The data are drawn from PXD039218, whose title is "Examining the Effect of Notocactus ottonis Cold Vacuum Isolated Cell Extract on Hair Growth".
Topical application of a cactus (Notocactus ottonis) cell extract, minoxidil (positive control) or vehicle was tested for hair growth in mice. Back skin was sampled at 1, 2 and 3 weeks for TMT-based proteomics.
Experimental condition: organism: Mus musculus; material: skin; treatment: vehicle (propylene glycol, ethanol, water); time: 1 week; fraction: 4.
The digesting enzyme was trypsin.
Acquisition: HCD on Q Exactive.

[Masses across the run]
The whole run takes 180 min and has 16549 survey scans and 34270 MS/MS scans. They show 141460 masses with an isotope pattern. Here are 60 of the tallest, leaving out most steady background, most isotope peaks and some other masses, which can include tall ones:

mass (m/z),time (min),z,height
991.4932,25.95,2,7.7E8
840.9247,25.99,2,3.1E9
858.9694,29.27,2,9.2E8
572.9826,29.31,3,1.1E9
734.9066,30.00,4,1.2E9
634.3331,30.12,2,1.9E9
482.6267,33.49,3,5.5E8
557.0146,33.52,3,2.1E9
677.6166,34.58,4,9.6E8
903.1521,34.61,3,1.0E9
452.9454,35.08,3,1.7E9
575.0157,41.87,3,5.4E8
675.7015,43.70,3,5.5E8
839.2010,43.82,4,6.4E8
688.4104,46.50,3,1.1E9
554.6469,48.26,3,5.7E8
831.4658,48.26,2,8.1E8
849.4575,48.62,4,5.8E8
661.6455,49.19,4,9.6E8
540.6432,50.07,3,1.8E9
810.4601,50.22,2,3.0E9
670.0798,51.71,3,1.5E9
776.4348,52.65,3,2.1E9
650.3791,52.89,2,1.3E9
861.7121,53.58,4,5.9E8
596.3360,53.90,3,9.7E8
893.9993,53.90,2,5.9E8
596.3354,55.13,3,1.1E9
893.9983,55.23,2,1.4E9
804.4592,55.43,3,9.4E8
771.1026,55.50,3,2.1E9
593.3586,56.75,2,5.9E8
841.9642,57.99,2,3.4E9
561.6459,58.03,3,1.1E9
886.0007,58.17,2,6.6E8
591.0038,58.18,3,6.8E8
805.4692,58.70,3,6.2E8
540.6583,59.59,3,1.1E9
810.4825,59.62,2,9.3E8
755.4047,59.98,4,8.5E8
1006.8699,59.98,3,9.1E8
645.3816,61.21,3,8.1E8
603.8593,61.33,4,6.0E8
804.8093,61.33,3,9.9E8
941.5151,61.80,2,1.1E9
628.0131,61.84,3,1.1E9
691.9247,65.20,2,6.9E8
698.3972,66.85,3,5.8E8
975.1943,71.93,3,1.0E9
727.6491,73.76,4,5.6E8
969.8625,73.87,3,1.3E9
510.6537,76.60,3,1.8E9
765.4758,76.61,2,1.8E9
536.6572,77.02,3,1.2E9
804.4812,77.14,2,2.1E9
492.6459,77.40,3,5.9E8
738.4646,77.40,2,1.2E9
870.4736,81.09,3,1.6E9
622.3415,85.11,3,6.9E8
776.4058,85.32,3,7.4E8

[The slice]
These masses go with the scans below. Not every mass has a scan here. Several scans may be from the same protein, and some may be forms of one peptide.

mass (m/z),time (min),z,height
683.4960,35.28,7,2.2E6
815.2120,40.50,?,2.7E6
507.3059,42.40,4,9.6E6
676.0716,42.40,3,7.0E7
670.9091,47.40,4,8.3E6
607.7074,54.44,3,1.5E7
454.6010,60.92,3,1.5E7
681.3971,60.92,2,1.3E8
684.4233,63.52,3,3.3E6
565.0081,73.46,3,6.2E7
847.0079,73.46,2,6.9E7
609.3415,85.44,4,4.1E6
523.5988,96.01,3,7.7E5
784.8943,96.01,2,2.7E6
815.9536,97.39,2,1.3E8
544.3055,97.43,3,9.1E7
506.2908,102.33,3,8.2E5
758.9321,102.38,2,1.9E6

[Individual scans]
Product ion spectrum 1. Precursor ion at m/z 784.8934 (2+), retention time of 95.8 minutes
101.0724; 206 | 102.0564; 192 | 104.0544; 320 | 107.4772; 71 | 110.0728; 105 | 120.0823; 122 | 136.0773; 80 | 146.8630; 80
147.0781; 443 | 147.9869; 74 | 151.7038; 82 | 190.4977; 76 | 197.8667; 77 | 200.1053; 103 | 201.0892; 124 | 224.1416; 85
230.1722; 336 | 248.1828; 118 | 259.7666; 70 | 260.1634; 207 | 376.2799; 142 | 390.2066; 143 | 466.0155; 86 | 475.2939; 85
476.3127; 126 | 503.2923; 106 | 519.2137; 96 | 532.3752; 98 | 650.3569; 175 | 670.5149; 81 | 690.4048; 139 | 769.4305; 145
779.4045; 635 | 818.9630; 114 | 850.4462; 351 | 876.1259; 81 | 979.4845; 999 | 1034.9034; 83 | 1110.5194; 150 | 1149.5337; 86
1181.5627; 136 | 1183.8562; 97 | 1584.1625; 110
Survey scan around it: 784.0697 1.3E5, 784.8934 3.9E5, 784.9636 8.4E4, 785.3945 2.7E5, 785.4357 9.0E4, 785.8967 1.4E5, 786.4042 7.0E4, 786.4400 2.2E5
Peak identities: y1 +Q at 147.0781 | y2 +I at 260.1634 | b1 +[+229.1629]-C[+57.0215] at 390.2066 | b2 +L at 503.2923 | b3 +F at 650.3569 | b4 +E at 779.4045 | b5 +A at 850.4462 | b6 +E at 979.4845 | b7 +M at 1110.5194 | b8 +A at 1181.5627 | a2 at 475.2939 | AQ internal at 200.1053 | EA internal at 201.0892 | immonium Q at 101.0724 | immonium E at 102.0564 | immonium M at 104.0544 | immonium F at 120.0823 | cleaved tag at 230.1722
Proposed sequence: [+229.1629]-C[+57.0215]LFEAEMAQIQ [99%]

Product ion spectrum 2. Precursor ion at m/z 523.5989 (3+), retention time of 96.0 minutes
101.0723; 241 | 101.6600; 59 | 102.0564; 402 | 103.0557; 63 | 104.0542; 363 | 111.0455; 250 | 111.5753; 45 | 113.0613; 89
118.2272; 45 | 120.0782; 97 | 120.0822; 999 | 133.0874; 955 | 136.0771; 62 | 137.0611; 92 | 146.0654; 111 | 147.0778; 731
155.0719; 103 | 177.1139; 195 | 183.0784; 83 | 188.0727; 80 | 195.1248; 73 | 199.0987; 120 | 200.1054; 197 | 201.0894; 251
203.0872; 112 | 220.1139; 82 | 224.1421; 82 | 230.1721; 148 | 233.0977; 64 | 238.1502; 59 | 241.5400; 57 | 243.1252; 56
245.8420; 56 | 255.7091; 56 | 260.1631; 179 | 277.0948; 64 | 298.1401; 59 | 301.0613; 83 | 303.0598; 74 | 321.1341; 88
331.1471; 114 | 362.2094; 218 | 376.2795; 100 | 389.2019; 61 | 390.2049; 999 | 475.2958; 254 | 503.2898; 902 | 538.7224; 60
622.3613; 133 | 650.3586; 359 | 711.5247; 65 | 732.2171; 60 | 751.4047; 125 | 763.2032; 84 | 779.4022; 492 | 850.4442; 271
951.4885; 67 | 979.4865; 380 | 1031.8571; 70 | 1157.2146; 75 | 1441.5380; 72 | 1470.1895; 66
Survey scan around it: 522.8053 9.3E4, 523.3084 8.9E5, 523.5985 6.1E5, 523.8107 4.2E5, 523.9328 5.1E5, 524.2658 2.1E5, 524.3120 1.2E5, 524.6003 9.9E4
The same neutral mass as scan 1, at another charge and at about the same time. Recurring here: that scan's b1, b2, b3, b4, b5, b6, y1 and y2.
Peak identities: y1 +Q at 147.0778 | y2 +I at 260.1631 | b1 +[+229.1629]-C[+57.0215] at 390.2049 | b2 +L at 503.2898 | b3 +F at 650.3586 | b4 +E at 779.4022 | b5 +A at 850.4442 | b6 +E at 979.4865 | a1 at 362.2094 | a2 at 475.2958 | a3 at 622.3613 | a4 at 751.4047 | a6 at 951.4885 | EA-H2O internal at 183.0784 | AQ internal at 200.1054 | EA internal at 201.0894 | MA internal at 203.0872 | MAQ internal at 331.1471 | immonium Q at 101.0723 | immonium E at 102.0564 | immonium M at 104.0542 | immonium F at 120.0822 | cleaved tag at 230.1721
Proposed sequence: [+229.1629]-C[+57.0215]LFEAEMAQIQ [99%]

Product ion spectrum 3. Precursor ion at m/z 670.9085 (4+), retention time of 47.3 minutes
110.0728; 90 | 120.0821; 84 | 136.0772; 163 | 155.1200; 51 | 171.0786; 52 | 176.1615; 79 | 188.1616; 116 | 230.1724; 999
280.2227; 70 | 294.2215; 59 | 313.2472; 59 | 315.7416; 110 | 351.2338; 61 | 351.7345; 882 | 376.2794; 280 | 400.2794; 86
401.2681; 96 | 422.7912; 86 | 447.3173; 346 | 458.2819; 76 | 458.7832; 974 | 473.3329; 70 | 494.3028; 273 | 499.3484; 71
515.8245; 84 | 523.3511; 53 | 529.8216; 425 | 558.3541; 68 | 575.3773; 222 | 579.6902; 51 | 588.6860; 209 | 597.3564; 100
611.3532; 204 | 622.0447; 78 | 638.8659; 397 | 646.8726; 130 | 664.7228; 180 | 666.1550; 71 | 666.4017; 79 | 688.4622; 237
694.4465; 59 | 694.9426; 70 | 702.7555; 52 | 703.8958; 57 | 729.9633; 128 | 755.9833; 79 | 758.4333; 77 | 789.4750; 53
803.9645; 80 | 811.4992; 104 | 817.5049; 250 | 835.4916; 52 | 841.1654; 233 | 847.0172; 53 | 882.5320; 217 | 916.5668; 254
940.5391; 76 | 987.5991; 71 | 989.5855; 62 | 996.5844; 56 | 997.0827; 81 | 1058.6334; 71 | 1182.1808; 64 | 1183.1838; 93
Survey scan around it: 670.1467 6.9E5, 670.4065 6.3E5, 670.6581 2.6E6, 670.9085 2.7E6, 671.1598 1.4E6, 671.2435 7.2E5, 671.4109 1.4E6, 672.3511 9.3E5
Peak identities: y1 +K[+229.1629] at 376.2794 | y2 +A at 447.3173 | y3 +Q at 575.3773 | y4 +L at 688.4622 | y5 +E at 817.5049 | y8 2+ +NK[+229.1629]V at 694.4465 | y9 2+ +A at 729.9633 | y10 2+ +Y at 811.4992 | y11 2+ +A at 847.0172 | y14 2+ +VDA at 989.5855 | b1 2+ +[+229.1629]-K[+229.1629] at 294.2215 | b2 2+ +D at 351.7345 | b3 2+ +V at 401.2681 | b4 +D at 916.5668 | b4 2+ at 458.7832 | b5 +A at 987.5991 | b5 2+ at 494.3028 | b6 +A at 1058.6334 | b6 2+ at 529.8216 | b7 2+ +Y at 611.3532 | b8 2+ +A at 646.8726 | b9 2+ +N at 703.8958 | b10 2+ +K[+229.1629] at 882.5320 | b10 3+ at 588.6860 | b12 2+ +VE at 996.5844 | b12 3+ at 664.7228 | y3-NH3 at 558.3541 | precursor-H2O 4+ at 666.1550 | precursor-NH3 4+ at 666.4017 | immonium Y at 136.0772 | cleaved tag at 230.1724 | y8 2+ iso1 at 694.9426 | b12 2+ iso1 at 997.0827
Proposed sequence: [+229.1629]-K[+229.1629]DVDAAYANK[+229.1629]VELQAK[+229.1629] as its M+1 isotope [99%]

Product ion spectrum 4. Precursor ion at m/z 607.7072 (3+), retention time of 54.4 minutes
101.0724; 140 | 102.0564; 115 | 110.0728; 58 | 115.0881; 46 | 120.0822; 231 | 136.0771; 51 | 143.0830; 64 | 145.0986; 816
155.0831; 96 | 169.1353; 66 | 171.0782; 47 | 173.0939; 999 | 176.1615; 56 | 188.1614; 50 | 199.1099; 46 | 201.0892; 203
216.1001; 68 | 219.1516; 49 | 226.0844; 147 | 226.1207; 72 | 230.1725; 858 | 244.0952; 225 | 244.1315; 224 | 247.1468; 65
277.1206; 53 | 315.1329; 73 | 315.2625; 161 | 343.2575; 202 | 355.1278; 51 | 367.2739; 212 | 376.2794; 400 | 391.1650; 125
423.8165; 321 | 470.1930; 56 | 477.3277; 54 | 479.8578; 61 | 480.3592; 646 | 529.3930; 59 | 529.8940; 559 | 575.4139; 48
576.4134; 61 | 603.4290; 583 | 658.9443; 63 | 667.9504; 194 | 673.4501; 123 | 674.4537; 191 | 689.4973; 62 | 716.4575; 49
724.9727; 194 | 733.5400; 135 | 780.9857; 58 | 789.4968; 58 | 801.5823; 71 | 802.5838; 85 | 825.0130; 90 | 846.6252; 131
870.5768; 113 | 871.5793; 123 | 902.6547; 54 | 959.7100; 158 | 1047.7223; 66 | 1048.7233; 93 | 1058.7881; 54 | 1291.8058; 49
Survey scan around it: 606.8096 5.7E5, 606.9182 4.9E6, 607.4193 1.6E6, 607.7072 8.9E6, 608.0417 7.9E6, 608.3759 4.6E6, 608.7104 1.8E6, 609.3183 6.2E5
Peak identities: y1 +K[+229.1629] at 376.2794 | y2 +K[+229.1629] at 733.5400 | y2 2+ at 367.2739 | y3 +L at 846.6252 | y3 2+ at 423.8165 | y4 +L at 959.7100 | y4 2+ at 480.3592 | y5 +V at 1058.7881 | y5 2+ at 529.8940 | y6 2+ +F at 603.4290 | y7 2+ +E at 667.9504 | y8 2+ +N at 724.9727 | y9 2+ +E at 789.4968 | y10 2+ +A at 825.0130 | b2 +TA at 173.0939 | b3 +A at 244.1315 | y7-H2O 2+ at 658.9443 | y8-NH3 2+ at 716.4575 | y9-NH3 2+ at 780.9857 | b2-H2O at 155.0831 | b3-H2O at 226.1207 | b5-NH3 at 470.1930 | a2 at 145.0986 | AA-CO internal at 115.0881 | AA internal at 143.0830 | AE internal at 201.0892 | EN-CO internal at 216.1001 | FV-CO internal at 219.1516 | EN-H2O internal at 226.0844 | EN internal at 244.0952 | FV internal at 247.1468 | EF internal at 277.1206 | AEN internal at 315.1329 | NEF internal at 391.1650 | immonium E at 102.0564 | immonium F at 120.0822 | cleaved tag at 230.1725
Proposed sequence: TAAENEFVLLK[+229.1629]K[+229.1629] [99%]

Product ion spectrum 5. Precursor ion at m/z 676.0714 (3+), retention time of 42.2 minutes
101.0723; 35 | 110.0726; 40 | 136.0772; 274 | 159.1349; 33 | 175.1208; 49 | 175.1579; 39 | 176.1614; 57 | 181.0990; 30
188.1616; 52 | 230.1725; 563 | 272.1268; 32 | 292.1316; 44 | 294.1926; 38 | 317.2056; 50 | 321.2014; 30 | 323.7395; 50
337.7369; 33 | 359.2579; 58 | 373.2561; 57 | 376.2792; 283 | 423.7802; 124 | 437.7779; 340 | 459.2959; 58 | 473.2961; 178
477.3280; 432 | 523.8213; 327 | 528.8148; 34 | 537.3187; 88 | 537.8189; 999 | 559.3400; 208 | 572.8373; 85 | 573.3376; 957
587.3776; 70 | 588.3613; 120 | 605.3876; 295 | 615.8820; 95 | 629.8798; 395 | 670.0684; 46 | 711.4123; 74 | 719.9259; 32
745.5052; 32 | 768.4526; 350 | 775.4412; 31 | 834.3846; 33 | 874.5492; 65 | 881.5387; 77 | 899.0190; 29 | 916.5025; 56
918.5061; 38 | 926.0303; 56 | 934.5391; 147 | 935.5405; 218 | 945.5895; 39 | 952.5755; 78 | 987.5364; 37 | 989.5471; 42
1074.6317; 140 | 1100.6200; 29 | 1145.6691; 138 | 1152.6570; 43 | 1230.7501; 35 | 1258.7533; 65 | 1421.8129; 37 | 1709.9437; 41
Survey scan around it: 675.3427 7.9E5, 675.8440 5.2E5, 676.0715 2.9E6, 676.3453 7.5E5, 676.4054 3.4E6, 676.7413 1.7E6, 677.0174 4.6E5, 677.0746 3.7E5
Peak identities: y1 +K[+229.1629] at 376.2792 | y2 +T at 477.3280 | y3 +Q at 605.3876 | y4 +Y at 768.4526 | y5 +L at 881.5387 | y6 +A at 952.5755 | y8 +AE at 1152.6570 | b1 +[+229.1629]-S at 317.2056 | b2 2+ +K[+229.1629] at 337.7369 | b3 +A at 745.5052 | b3 2+ at 373.2561 | b4 +E at 874.5492 | b4 2+ at 437.7779 | b5 +A at 945.5895 | b5 2+ at 473.2961 | b6 +E at 1074.6317 | b6 2+ at 537.8189 | b7 +A at 1145.6691 | b7 2+ at 573.3376 | b8 +L at 1258.7533 | b8 2+ at 629.8798 | b9 +Y at 1421.8129 | b9 2+ at 711.4123 | b10 2+ +Q at 775.4412 | y3-H2O at 587.3776 | y3-NH3 at 588.3613 | y3-H2O 2+ at 294.1926 | y6-NH3 at 935.5405 | b6-H2O 2+ at 528.8148 | a8 at 1230.7501 | precursor-H2O 3+ at 670.0684 | AEA internal at 272.1268 | YQ internal at 292.1316 | immonium Q at 101.0723 | immonium Y at 136.0772 | cleaved tag at 230.1725
Proposed sequence: [+229.1629]-SK[+229.1629]AEAEALYQTK[+229.1629] [99%]

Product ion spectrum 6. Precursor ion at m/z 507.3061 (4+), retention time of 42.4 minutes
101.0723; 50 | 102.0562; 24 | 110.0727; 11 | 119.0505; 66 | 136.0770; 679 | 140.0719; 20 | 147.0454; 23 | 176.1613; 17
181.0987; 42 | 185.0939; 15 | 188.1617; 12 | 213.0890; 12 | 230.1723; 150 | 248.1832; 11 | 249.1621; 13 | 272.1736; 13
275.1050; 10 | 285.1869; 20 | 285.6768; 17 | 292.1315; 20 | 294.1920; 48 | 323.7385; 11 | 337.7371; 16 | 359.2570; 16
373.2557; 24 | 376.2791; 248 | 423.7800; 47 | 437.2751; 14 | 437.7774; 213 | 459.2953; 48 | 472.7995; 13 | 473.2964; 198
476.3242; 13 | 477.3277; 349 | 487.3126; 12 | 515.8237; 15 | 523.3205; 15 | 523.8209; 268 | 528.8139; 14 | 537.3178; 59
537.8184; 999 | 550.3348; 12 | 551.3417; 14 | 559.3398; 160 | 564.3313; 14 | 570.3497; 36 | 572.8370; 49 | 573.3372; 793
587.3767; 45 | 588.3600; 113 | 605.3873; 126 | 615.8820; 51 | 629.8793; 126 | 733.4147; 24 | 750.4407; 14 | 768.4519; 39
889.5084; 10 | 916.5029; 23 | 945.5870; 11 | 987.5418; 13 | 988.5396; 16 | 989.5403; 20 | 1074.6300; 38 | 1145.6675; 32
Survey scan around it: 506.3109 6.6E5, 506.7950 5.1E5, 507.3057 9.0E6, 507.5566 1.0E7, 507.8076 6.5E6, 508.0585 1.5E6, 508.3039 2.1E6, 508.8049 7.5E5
The same neutral mass as scan 5, at another charge and at about the same time. Recurring here: that scan's b6 2+, b7, b7 2+, b8 2+, y1, y2, y3 and y4.
Peak identities: y1 +K[+229.1629] at 376.2791 | y2 +T at 477.3277 | y3 +Q at 605.3873 | y4 +Y at 768.4519 | b2 2+ +[+229.1629]-SK[+229.1629] at 337.7371 | b3 2+ +A at 373.2557 | b4 2+ +E at 437.7774 | b5 +A at 945.5870 | b5 2+ at 473.2964 | b6 +E at 1074.6300 | b6 2+ at 537.8184 | b7 +A at 1145.6675 | b7 2+ at 573.3372 | b8 2+ +L at 629.8793 | y3-H2O at 587.3767 | y3-NH3 at 588.3600 | y3-H2O 2+ at 294.1920 | y4-H2O at 750.4407 | b6-H2O 2+ at 528.8139 | b7-H2O 2+ at 564.3313 | YQ internal at 292.1315 | immonium Q at 101.0723 | immonium E at 102.0562 | immonium Y at 136.0770 | cleaved tag at 230.1723
Proposed sequence: [+229.1629]-SK[+229.1629]AEAEALYQTK[+229.1629] [99%]

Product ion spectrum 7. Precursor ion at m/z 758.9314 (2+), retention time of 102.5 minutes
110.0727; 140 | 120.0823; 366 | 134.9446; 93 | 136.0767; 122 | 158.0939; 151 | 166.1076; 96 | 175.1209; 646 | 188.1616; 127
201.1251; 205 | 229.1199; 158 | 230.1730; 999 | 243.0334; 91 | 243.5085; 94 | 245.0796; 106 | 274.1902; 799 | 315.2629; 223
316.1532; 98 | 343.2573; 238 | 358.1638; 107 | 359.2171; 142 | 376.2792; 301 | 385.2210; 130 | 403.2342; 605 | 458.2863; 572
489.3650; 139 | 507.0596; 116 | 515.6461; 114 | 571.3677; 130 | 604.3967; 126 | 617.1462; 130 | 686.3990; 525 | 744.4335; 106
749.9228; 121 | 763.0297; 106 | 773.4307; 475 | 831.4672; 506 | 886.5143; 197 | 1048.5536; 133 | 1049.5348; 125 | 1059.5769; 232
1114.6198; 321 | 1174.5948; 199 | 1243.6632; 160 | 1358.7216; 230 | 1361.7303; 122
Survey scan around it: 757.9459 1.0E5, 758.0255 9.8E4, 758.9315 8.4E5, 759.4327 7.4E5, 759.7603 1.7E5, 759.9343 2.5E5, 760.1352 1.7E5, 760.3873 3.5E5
Peak identities: y1 +R at 175.1209 | y2 +V at 274.1902 | y3 +E at 403.2342 | y6 +IID at 744.4335 | y7 +S at 831.4672 | y9 +LD at 1059.5769 | y10 +D at 1174.5948 | b1 +[+229.1629]-L at 343.2573 | b2 +D at 458.2863 | b3 +L at 571.3677 | b4 +D at 686.3990 | b5 +S at 773.4307 | b6 +I at 886.5143 | b8 +ID at 1114.6198 | b9 +E at 1243.6632 | y1-NH3 at 158.0939 | y3-H2O at 385.2210 | a1 at 315.2629 | precursor-H2O 2+ at 749.9228 | SI internal at 201.1251 | DL internal at 229.1199 | DE internal at 245.0796 | LDS internal at 316.1532 | IDE internal at 358.1638 | cleaved tag at 230.1730
Proposed sequence: [+229.1629]-LDLDSIIDEVR [99%]

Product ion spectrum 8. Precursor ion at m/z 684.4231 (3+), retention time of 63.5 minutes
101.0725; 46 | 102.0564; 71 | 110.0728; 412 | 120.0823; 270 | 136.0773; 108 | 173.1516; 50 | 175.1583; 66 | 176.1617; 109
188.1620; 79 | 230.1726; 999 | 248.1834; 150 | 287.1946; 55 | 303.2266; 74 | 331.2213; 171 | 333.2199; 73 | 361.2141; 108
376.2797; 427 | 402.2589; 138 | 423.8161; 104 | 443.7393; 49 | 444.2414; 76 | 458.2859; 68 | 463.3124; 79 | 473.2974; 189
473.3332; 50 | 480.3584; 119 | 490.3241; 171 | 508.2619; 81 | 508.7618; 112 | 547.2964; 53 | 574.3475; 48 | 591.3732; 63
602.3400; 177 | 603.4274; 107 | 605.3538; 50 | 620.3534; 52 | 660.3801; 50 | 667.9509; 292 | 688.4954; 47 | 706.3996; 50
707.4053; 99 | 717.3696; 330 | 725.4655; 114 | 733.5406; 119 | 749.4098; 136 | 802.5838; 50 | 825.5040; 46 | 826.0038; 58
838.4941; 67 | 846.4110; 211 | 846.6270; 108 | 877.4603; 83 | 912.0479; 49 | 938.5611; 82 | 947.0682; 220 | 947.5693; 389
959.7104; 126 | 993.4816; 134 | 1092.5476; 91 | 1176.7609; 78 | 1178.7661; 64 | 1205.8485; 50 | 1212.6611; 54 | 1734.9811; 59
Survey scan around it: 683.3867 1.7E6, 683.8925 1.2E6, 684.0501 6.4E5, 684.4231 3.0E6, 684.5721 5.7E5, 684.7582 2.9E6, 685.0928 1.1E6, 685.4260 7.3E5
Relative to scan 4, this peptide measures about 230.15 Da heavier. Shared peaks include that scan's y1, y2, y3, y3 2+, y4, y4 2+, y6 2+ and y7 2+.
Peak identities: y1 +K[+229.1629] at 376.2797 | y2 +K[+229.1629] at 733.5406 | y3 +L at 846.6270 | y3 2+ at 423.8161 | y4 +L at 959.7104 | y4 2+ at 480.3584 | y6 +FV at 1205.8485 | y6 2+ at 603.4274 | y7 2+ +E at 667.9509 | y8 2+ +N[+0.9840] at 725.4655 | y10 2+ +AE at 825.5040 | b1 +[+229.1629]-T at 331.2213 | b2 +A at 402.2589 | b3 +A at 473.2974 | b4 +E at 602.3400 | b5 +N[+0.9840] at 717.3696 | b6 +E at 846.4110 | b7 +F at 993.4816 | b8 +V at 1092.5476 | b11 2+ +LLK[+229.1629] at 838.4941 | a1 at 303.2266 | a4 at 574.3475 | immonium E at 102.0564 | immonium F at 120.0823 | cleaved tag at 230.1726 | y10 2+ iso1 at 826.0038
Proposed sequence: [+229.1629]-TAAEN[+0.9840]EFVLLK[+229.1629]K[+229.1629] [99%]

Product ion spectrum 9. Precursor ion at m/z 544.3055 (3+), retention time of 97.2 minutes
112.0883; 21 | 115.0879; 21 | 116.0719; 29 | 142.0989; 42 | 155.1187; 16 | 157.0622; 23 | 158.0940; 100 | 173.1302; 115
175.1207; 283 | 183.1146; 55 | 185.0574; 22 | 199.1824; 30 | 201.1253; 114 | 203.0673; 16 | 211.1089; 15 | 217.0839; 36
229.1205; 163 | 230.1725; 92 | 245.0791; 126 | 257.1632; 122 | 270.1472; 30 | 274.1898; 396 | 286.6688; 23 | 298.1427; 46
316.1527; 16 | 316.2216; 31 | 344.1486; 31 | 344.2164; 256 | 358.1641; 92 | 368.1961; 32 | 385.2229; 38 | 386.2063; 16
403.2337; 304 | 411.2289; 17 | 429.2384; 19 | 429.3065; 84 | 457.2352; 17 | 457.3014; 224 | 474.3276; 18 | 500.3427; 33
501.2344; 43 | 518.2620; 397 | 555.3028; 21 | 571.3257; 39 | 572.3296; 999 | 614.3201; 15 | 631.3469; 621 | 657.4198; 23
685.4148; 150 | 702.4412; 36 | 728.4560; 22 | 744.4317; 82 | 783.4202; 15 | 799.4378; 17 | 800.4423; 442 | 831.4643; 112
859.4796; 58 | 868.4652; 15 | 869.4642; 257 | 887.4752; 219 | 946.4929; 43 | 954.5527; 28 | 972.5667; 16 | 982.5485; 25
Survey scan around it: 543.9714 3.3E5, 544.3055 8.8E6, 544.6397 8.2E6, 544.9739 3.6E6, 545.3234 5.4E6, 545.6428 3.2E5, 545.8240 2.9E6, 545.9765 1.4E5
Compared with scan 7, the neutral mass is about 114.05 Da heavier. The peaks in common include that scan's y1, y2, y3, y6 and y7. Moved by the same mass: that scan's b1 to 457.3014 (b2 here), b2 to 572.3296 (b3 here), b3 to 685.4148 (b4 here), b4 to 800.4423 (b5 here), b5 to 887.4752 (b6 here).
Peak identities: y1 +R at 175.1207 | y2 +V at 274.1898 | y3 +E at 403.2337 | y4 +D at 518.2620 | y5 +I at 631.3469 | y6 +I at 744.4317 | y7 +S at 831.4643 | y8 +D at 946.4929 | b1 +[+229.1629]-N at 344.2164 | b2 +L at 457.3014 | b3 +D at 572.3296 | b4 +L at 685.4148 | b5 +D at 800.4423 | b6 +S at 887.4752 | y1-NH3 at 158.0940 | y2-NH3 at 257.1632 | y3-H2O at 385.2229 | y3-NH3 at 386.2063 | y4-NH3 at 501.2344 | y5-NH3 at 614.3201 | b3-NH3 at 555.3028 | b5-NH3 at 783.4202 | b6-H2O at 869.4642 | b7-H2O at 982.5485 | a1 at 316.2216 | a2 at 429.3065 | a4 at 657.4198 | a6 at 859.4796 | SI-CO internal at 173.1302 | SI-H2O internal at 183.1146 | DS-H2O internal at 185.0574 | SI internal at 201.1253 | DS internal at 203.0673 | DE-CO internal at 217.0839 | LD internal at 229.1205 | DE internal at 245.0791 | LDS-H2O internal at 298.1427 | LDS internal at 316.1527 | DLD internal at 344.1486 | IDE internal at 358.1641 | LDSI internal at 429.2384 | LDLD internal at 457.2352 | immonium R-NH3 at 112.0883 | cleaved tag at 230.1725
Proposed sequence: [+229.1629]-NLDLDSIIDEVR [99%]

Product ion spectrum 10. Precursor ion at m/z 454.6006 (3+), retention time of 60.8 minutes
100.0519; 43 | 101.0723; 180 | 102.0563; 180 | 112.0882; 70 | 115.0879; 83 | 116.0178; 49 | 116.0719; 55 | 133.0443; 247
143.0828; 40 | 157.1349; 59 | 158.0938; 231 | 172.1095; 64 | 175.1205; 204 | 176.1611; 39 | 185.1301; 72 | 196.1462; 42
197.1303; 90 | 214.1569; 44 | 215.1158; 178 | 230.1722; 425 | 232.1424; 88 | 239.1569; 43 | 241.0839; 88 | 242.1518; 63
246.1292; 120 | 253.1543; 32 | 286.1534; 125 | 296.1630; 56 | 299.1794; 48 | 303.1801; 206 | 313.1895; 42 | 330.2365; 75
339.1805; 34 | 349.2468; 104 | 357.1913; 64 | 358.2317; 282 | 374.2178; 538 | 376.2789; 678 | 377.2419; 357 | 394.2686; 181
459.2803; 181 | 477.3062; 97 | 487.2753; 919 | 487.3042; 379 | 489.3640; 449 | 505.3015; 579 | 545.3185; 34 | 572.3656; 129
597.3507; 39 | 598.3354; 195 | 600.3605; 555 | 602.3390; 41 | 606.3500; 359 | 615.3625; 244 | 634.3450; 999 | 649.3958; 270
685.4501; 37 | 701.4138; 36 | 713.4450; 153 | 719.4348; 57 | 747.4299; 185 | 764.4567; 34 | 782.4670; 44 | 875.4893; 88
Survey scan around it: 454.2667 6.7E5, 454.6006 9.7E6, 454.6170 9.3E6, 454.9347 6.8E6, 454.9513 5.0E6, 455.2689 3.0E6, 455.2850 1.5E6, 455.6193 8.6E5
Peak identities: y1 +R at 175.1205 | y2 +G at 232.1424 | y3 +A at 303.1801 | y4 +A at 374.2178 | y5 +L at 487.3042 | y6 +Q at 615.3625 | b1 +[+229.1629]-F at 377.2419 | b2 +Q at 505.3015 | b3 +E at 634.3450 | b4 +L at 747.4299 | b5 +Q at 875.4893 | y1-NH3 at 158.0938 | y2-NH3 at 215.1158 | y3-NH3 at 286.1534 | y4-NH3 at 357.1913 | y6-NH3 at 598.3354 | a1 at 349.2468 | a2 at 477.3062 | a3 at 606.3500 | a4 at 719.4348 | AA-CO internal at 115.0879 | AA internal at 143.0828 | LA-CO internal at 157.1349 | LA internal at 185.1301 | LQ-CO internal at 214.1569 | LQ internal at 242.1518 | QLA internal at 313.1895 | immonium Q at 101.0723 | immonium E at 102.0563 | immonium R-NH3 at 112.0882 | cleaved tag at 230.1722
Proposed sequence: [+229.1629]-FQELQLAAGR [99%]

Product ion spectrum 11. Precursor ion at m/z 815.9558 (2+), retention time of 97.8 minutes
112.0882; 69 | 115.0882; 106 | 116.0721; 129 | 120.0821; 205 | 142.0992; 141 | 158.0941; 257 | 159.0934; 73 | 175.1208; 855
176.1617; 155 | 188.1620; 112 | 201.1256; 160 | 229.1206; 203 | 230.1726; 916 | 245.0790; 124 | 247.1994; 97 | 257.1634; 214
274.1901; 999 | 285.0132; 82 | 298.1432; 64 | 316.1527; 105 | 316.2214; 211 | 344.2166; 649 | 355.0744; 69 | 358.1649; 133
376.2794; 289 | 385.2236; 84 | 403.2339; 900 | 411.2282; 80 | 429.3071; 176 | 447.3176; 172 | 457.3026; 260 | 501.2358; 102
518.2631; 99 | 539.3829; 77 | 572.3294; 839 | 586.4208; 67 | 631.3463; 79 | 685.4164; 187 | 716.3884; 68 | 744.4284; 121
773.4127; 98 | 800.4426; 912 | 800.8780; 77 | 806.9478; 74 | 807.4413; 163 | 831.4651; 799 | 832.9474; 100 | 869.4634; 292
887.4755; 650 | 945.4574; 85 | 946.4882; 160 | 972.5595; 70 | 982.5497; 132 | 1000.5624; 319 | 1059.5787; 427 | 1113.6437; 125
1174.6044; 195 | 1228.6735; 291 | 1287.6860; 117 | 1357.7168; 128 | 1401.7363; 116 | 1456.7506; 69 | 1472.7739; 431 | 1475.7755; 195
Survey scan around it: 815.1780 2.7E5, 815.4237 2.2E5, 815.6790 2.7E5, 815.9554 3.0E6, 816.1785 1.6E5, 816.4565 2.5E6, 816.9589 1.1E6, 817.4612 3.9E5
Same neutral mass as scan 9, in a different charge state. The peaks in common include scan 9's y1, y2, y3, y4, y5, y6, y7 and y8.
Peak identities: y1 +R at 175.1208 | y2 +V at 274.1901 | y3 +E at 403.2339 | y4 +D at 518.2631 | y5 +I at 631.3463 | y6 +I at 744.4284 | y7 +S at 831.4651 | y8 +D at 946.4882 | y9 +L at 1059.5787 | y10 +D at 1174.6044 | y11 +L at 1287.6860 | b1 +[+229.1629]-N at 344.2166 | b2 +L at 457.3026 | b3 +D at 572.3294 | b4 +L at 685.4164 | b5 +D at 800.4426 | b6 +S at 887.4755 | b7 +I at 1000.5624 | b8 +I at 1113.6437 | b9 +D at 1228.6735 | b10 +E at 1357.7168 | y1-NH3 at 158.0941 | y2-NH3 at 257.1634 | y3-H2O at 385.2236 | y4-NH3 at 501.2358 | b6-H2O at 869.4634 | b7-H2O at 982.5497 | a1 at 316.2214 | a2 at 429.3071 | a7 at 972.5595 | precursor-H2O 2+ at 806.9478 | precursor-NH3 2+ at 807.4413 | SI internal at 201.1256 | LD internal at 229.1206 | DE internal at 245.0790 | LDS-H2O internal at 298.1432 | LDS internal at 316.1527 | IDE internal at 358.1649 | immonium R-NH3 at 112.0882 | cleaved tag at 230.1726
Proposed sequence: [+229.1629]-NLDLDSIIDEVR [99%]

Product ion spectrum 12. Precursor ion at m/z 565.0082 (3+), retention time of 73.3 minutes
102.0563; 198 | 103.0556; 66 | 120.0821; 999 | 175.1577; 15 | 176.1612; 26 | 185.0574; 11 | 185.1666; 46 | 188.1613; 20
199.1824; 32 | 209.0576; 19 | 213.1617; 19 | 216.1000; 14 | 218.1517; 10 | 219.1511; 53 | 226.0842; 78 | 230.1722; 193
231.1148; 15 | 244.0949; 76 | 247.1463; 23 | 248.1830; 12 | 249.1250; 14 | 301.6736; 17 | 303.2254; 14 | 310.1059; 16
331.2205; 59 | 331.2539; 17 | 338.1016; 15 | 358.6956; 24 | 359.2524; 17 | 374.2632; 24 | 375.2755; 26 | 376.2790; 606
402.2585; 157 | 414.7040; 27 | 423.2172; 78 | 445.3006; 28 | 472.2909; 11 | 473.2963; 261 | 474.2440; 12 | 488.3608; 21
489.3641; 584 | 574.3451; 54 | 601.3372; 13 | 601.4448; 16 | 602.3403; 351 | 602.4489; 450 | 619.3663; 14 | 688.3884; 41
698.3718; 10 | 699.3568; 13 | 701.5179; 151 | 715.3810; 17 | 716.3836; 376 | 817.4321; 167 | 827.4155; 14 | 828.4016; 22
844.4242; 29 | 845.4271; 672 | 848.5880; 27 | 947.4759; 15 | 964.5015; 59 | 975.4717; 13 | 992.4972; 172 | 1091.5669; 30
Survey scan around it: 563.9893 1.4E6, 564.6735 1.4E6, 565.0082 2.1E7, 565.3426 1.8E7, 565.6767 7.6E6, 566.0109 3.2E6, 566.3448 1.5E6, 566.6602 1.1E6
Against scan 8, the neutral mass is about 358.24 Da lighter. The peaks in common include scan 8's b1, b2, b3, b4 and y1.
Peak identities: y1 +K[+229.1629] at 376.2790 | y2 +L at 489.3641 | y3 +L at 602.4489 | y4 +V at 701.5179 | y5 +F at 848.5880 | b1 +[+229.1629]-T at 331.2205 | b2 +A at 402.2585 | b3 +A at 473.2963 | b4 +E at 602.3403 | b5 +N at 716.3836 | b6 +E at 845.4271 | b7 +F at 992.4972 | b8 +V at 1091.5669 | y1-NH3 at 359.2524 | b5-H2O at 698.3718 | b5-NH3 at 699.3568 | b6-H2O at 827.4155 | b6-NH3 at 828.4016 | b7-NH3 at 975.4717 | a1 at 303.2254 | a2 at 374.2632 | a3 at 445.3006 | a4 at 574.3451 | a5 at 688.3884 | a6 at 817.4321 | a7 at 964.5015 | VL-CO internal at 185.1666 | VL internal at 213.1617 | EN-CO internal at 216.1000 | FV-CO internal at 219.1511 | EN-H2O internal at 226.0842 | EN internal at 244.0949 | FV internal at 247.1463 | immonium E at 102.0563 | immonium F at 120.0821 | cleaved tag at 230.1722
Proposed sequence: [+229.1629]-TAAENEFVLLK[+229.1629] [99%]

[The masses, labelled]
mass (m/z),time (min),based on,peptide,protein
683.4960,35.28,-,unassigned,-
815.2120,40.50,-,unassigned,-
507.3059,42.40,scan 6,[+229.1629]-SK[+229.1629]AEAEALYQTK[+229.1629],Krt71 (or a close relative)
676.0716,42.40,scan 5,[+229.1629]-SK[+229.1629]AEAEALYQTK[+229.1629],Krt71 (or a close relative)
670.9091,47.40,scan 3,[+229.1629]-K[+229.1629]DVDAAYANK[+229.1629]VELQAK[+229.1629] as its M+1 isotope,Krt71 (or a close relative)
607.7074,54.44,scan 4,TAAENEFVLLK[+229.1629]K[+229.1629],Krt71 (or a close relative)
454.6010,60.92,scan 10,[+229.1629]-FQELQLAAGR,Krt71 (or a close relative)
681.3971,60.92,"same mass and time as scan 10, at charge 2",[+229.1629]-FQELQLAAGR,Krt71 (or a close relative)
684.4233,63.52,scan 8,[+229.1629]-TAAEN[+0.9840]EFVLLK[+229.1629]K[+229.1629],Krt71 (or a close relative)
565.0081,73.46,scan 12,[+229.1629]-TAAENEFVLLK[+229.1629],Krt71 (or a close relative)
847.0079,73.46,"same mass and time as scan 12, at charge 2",[+229.1629]-TAAENEFVLLK[+229.1629],Krt71 (or a close relative)
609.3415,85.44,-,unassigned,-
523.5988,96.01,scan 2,[+229.1629]-C[+57.0215]LFEAEMAQIQ,Krt71 (or a close relative)
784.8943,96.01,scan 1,[+229.1629]-C[+57.0215]LFEAEMAQIQ,Krt71 (or a close relative)
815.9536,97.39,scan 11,[+229.1629]-NLDLDSIIDEVR,Krt71 (or a close relative)
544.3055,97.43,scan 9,[+229.1629]-NLDLDSIIDEVR,Krt71 (or a close relative)
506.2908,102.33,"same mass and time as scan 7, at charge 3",[+229.1629]-LDLDSIIDEVR,Krt71 (or a close relative)
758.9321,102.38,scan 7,[+229.1629]-LDLDSIIDEVR,Krt71 (or a close relative)

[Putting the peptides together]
- Scans 1, 2, 3, 4, 5, 6, 7, 8, 9, 10, 11 and 12: 8 peptides of Keratin, type II cytoskeletal 71 (Krt71, Q9R0H5, Mus musculus). These scans cover residues 229-255, 268-278, 295-306 and 316-337 of its 524 residues. 4 of the peptides could also come from a close relative.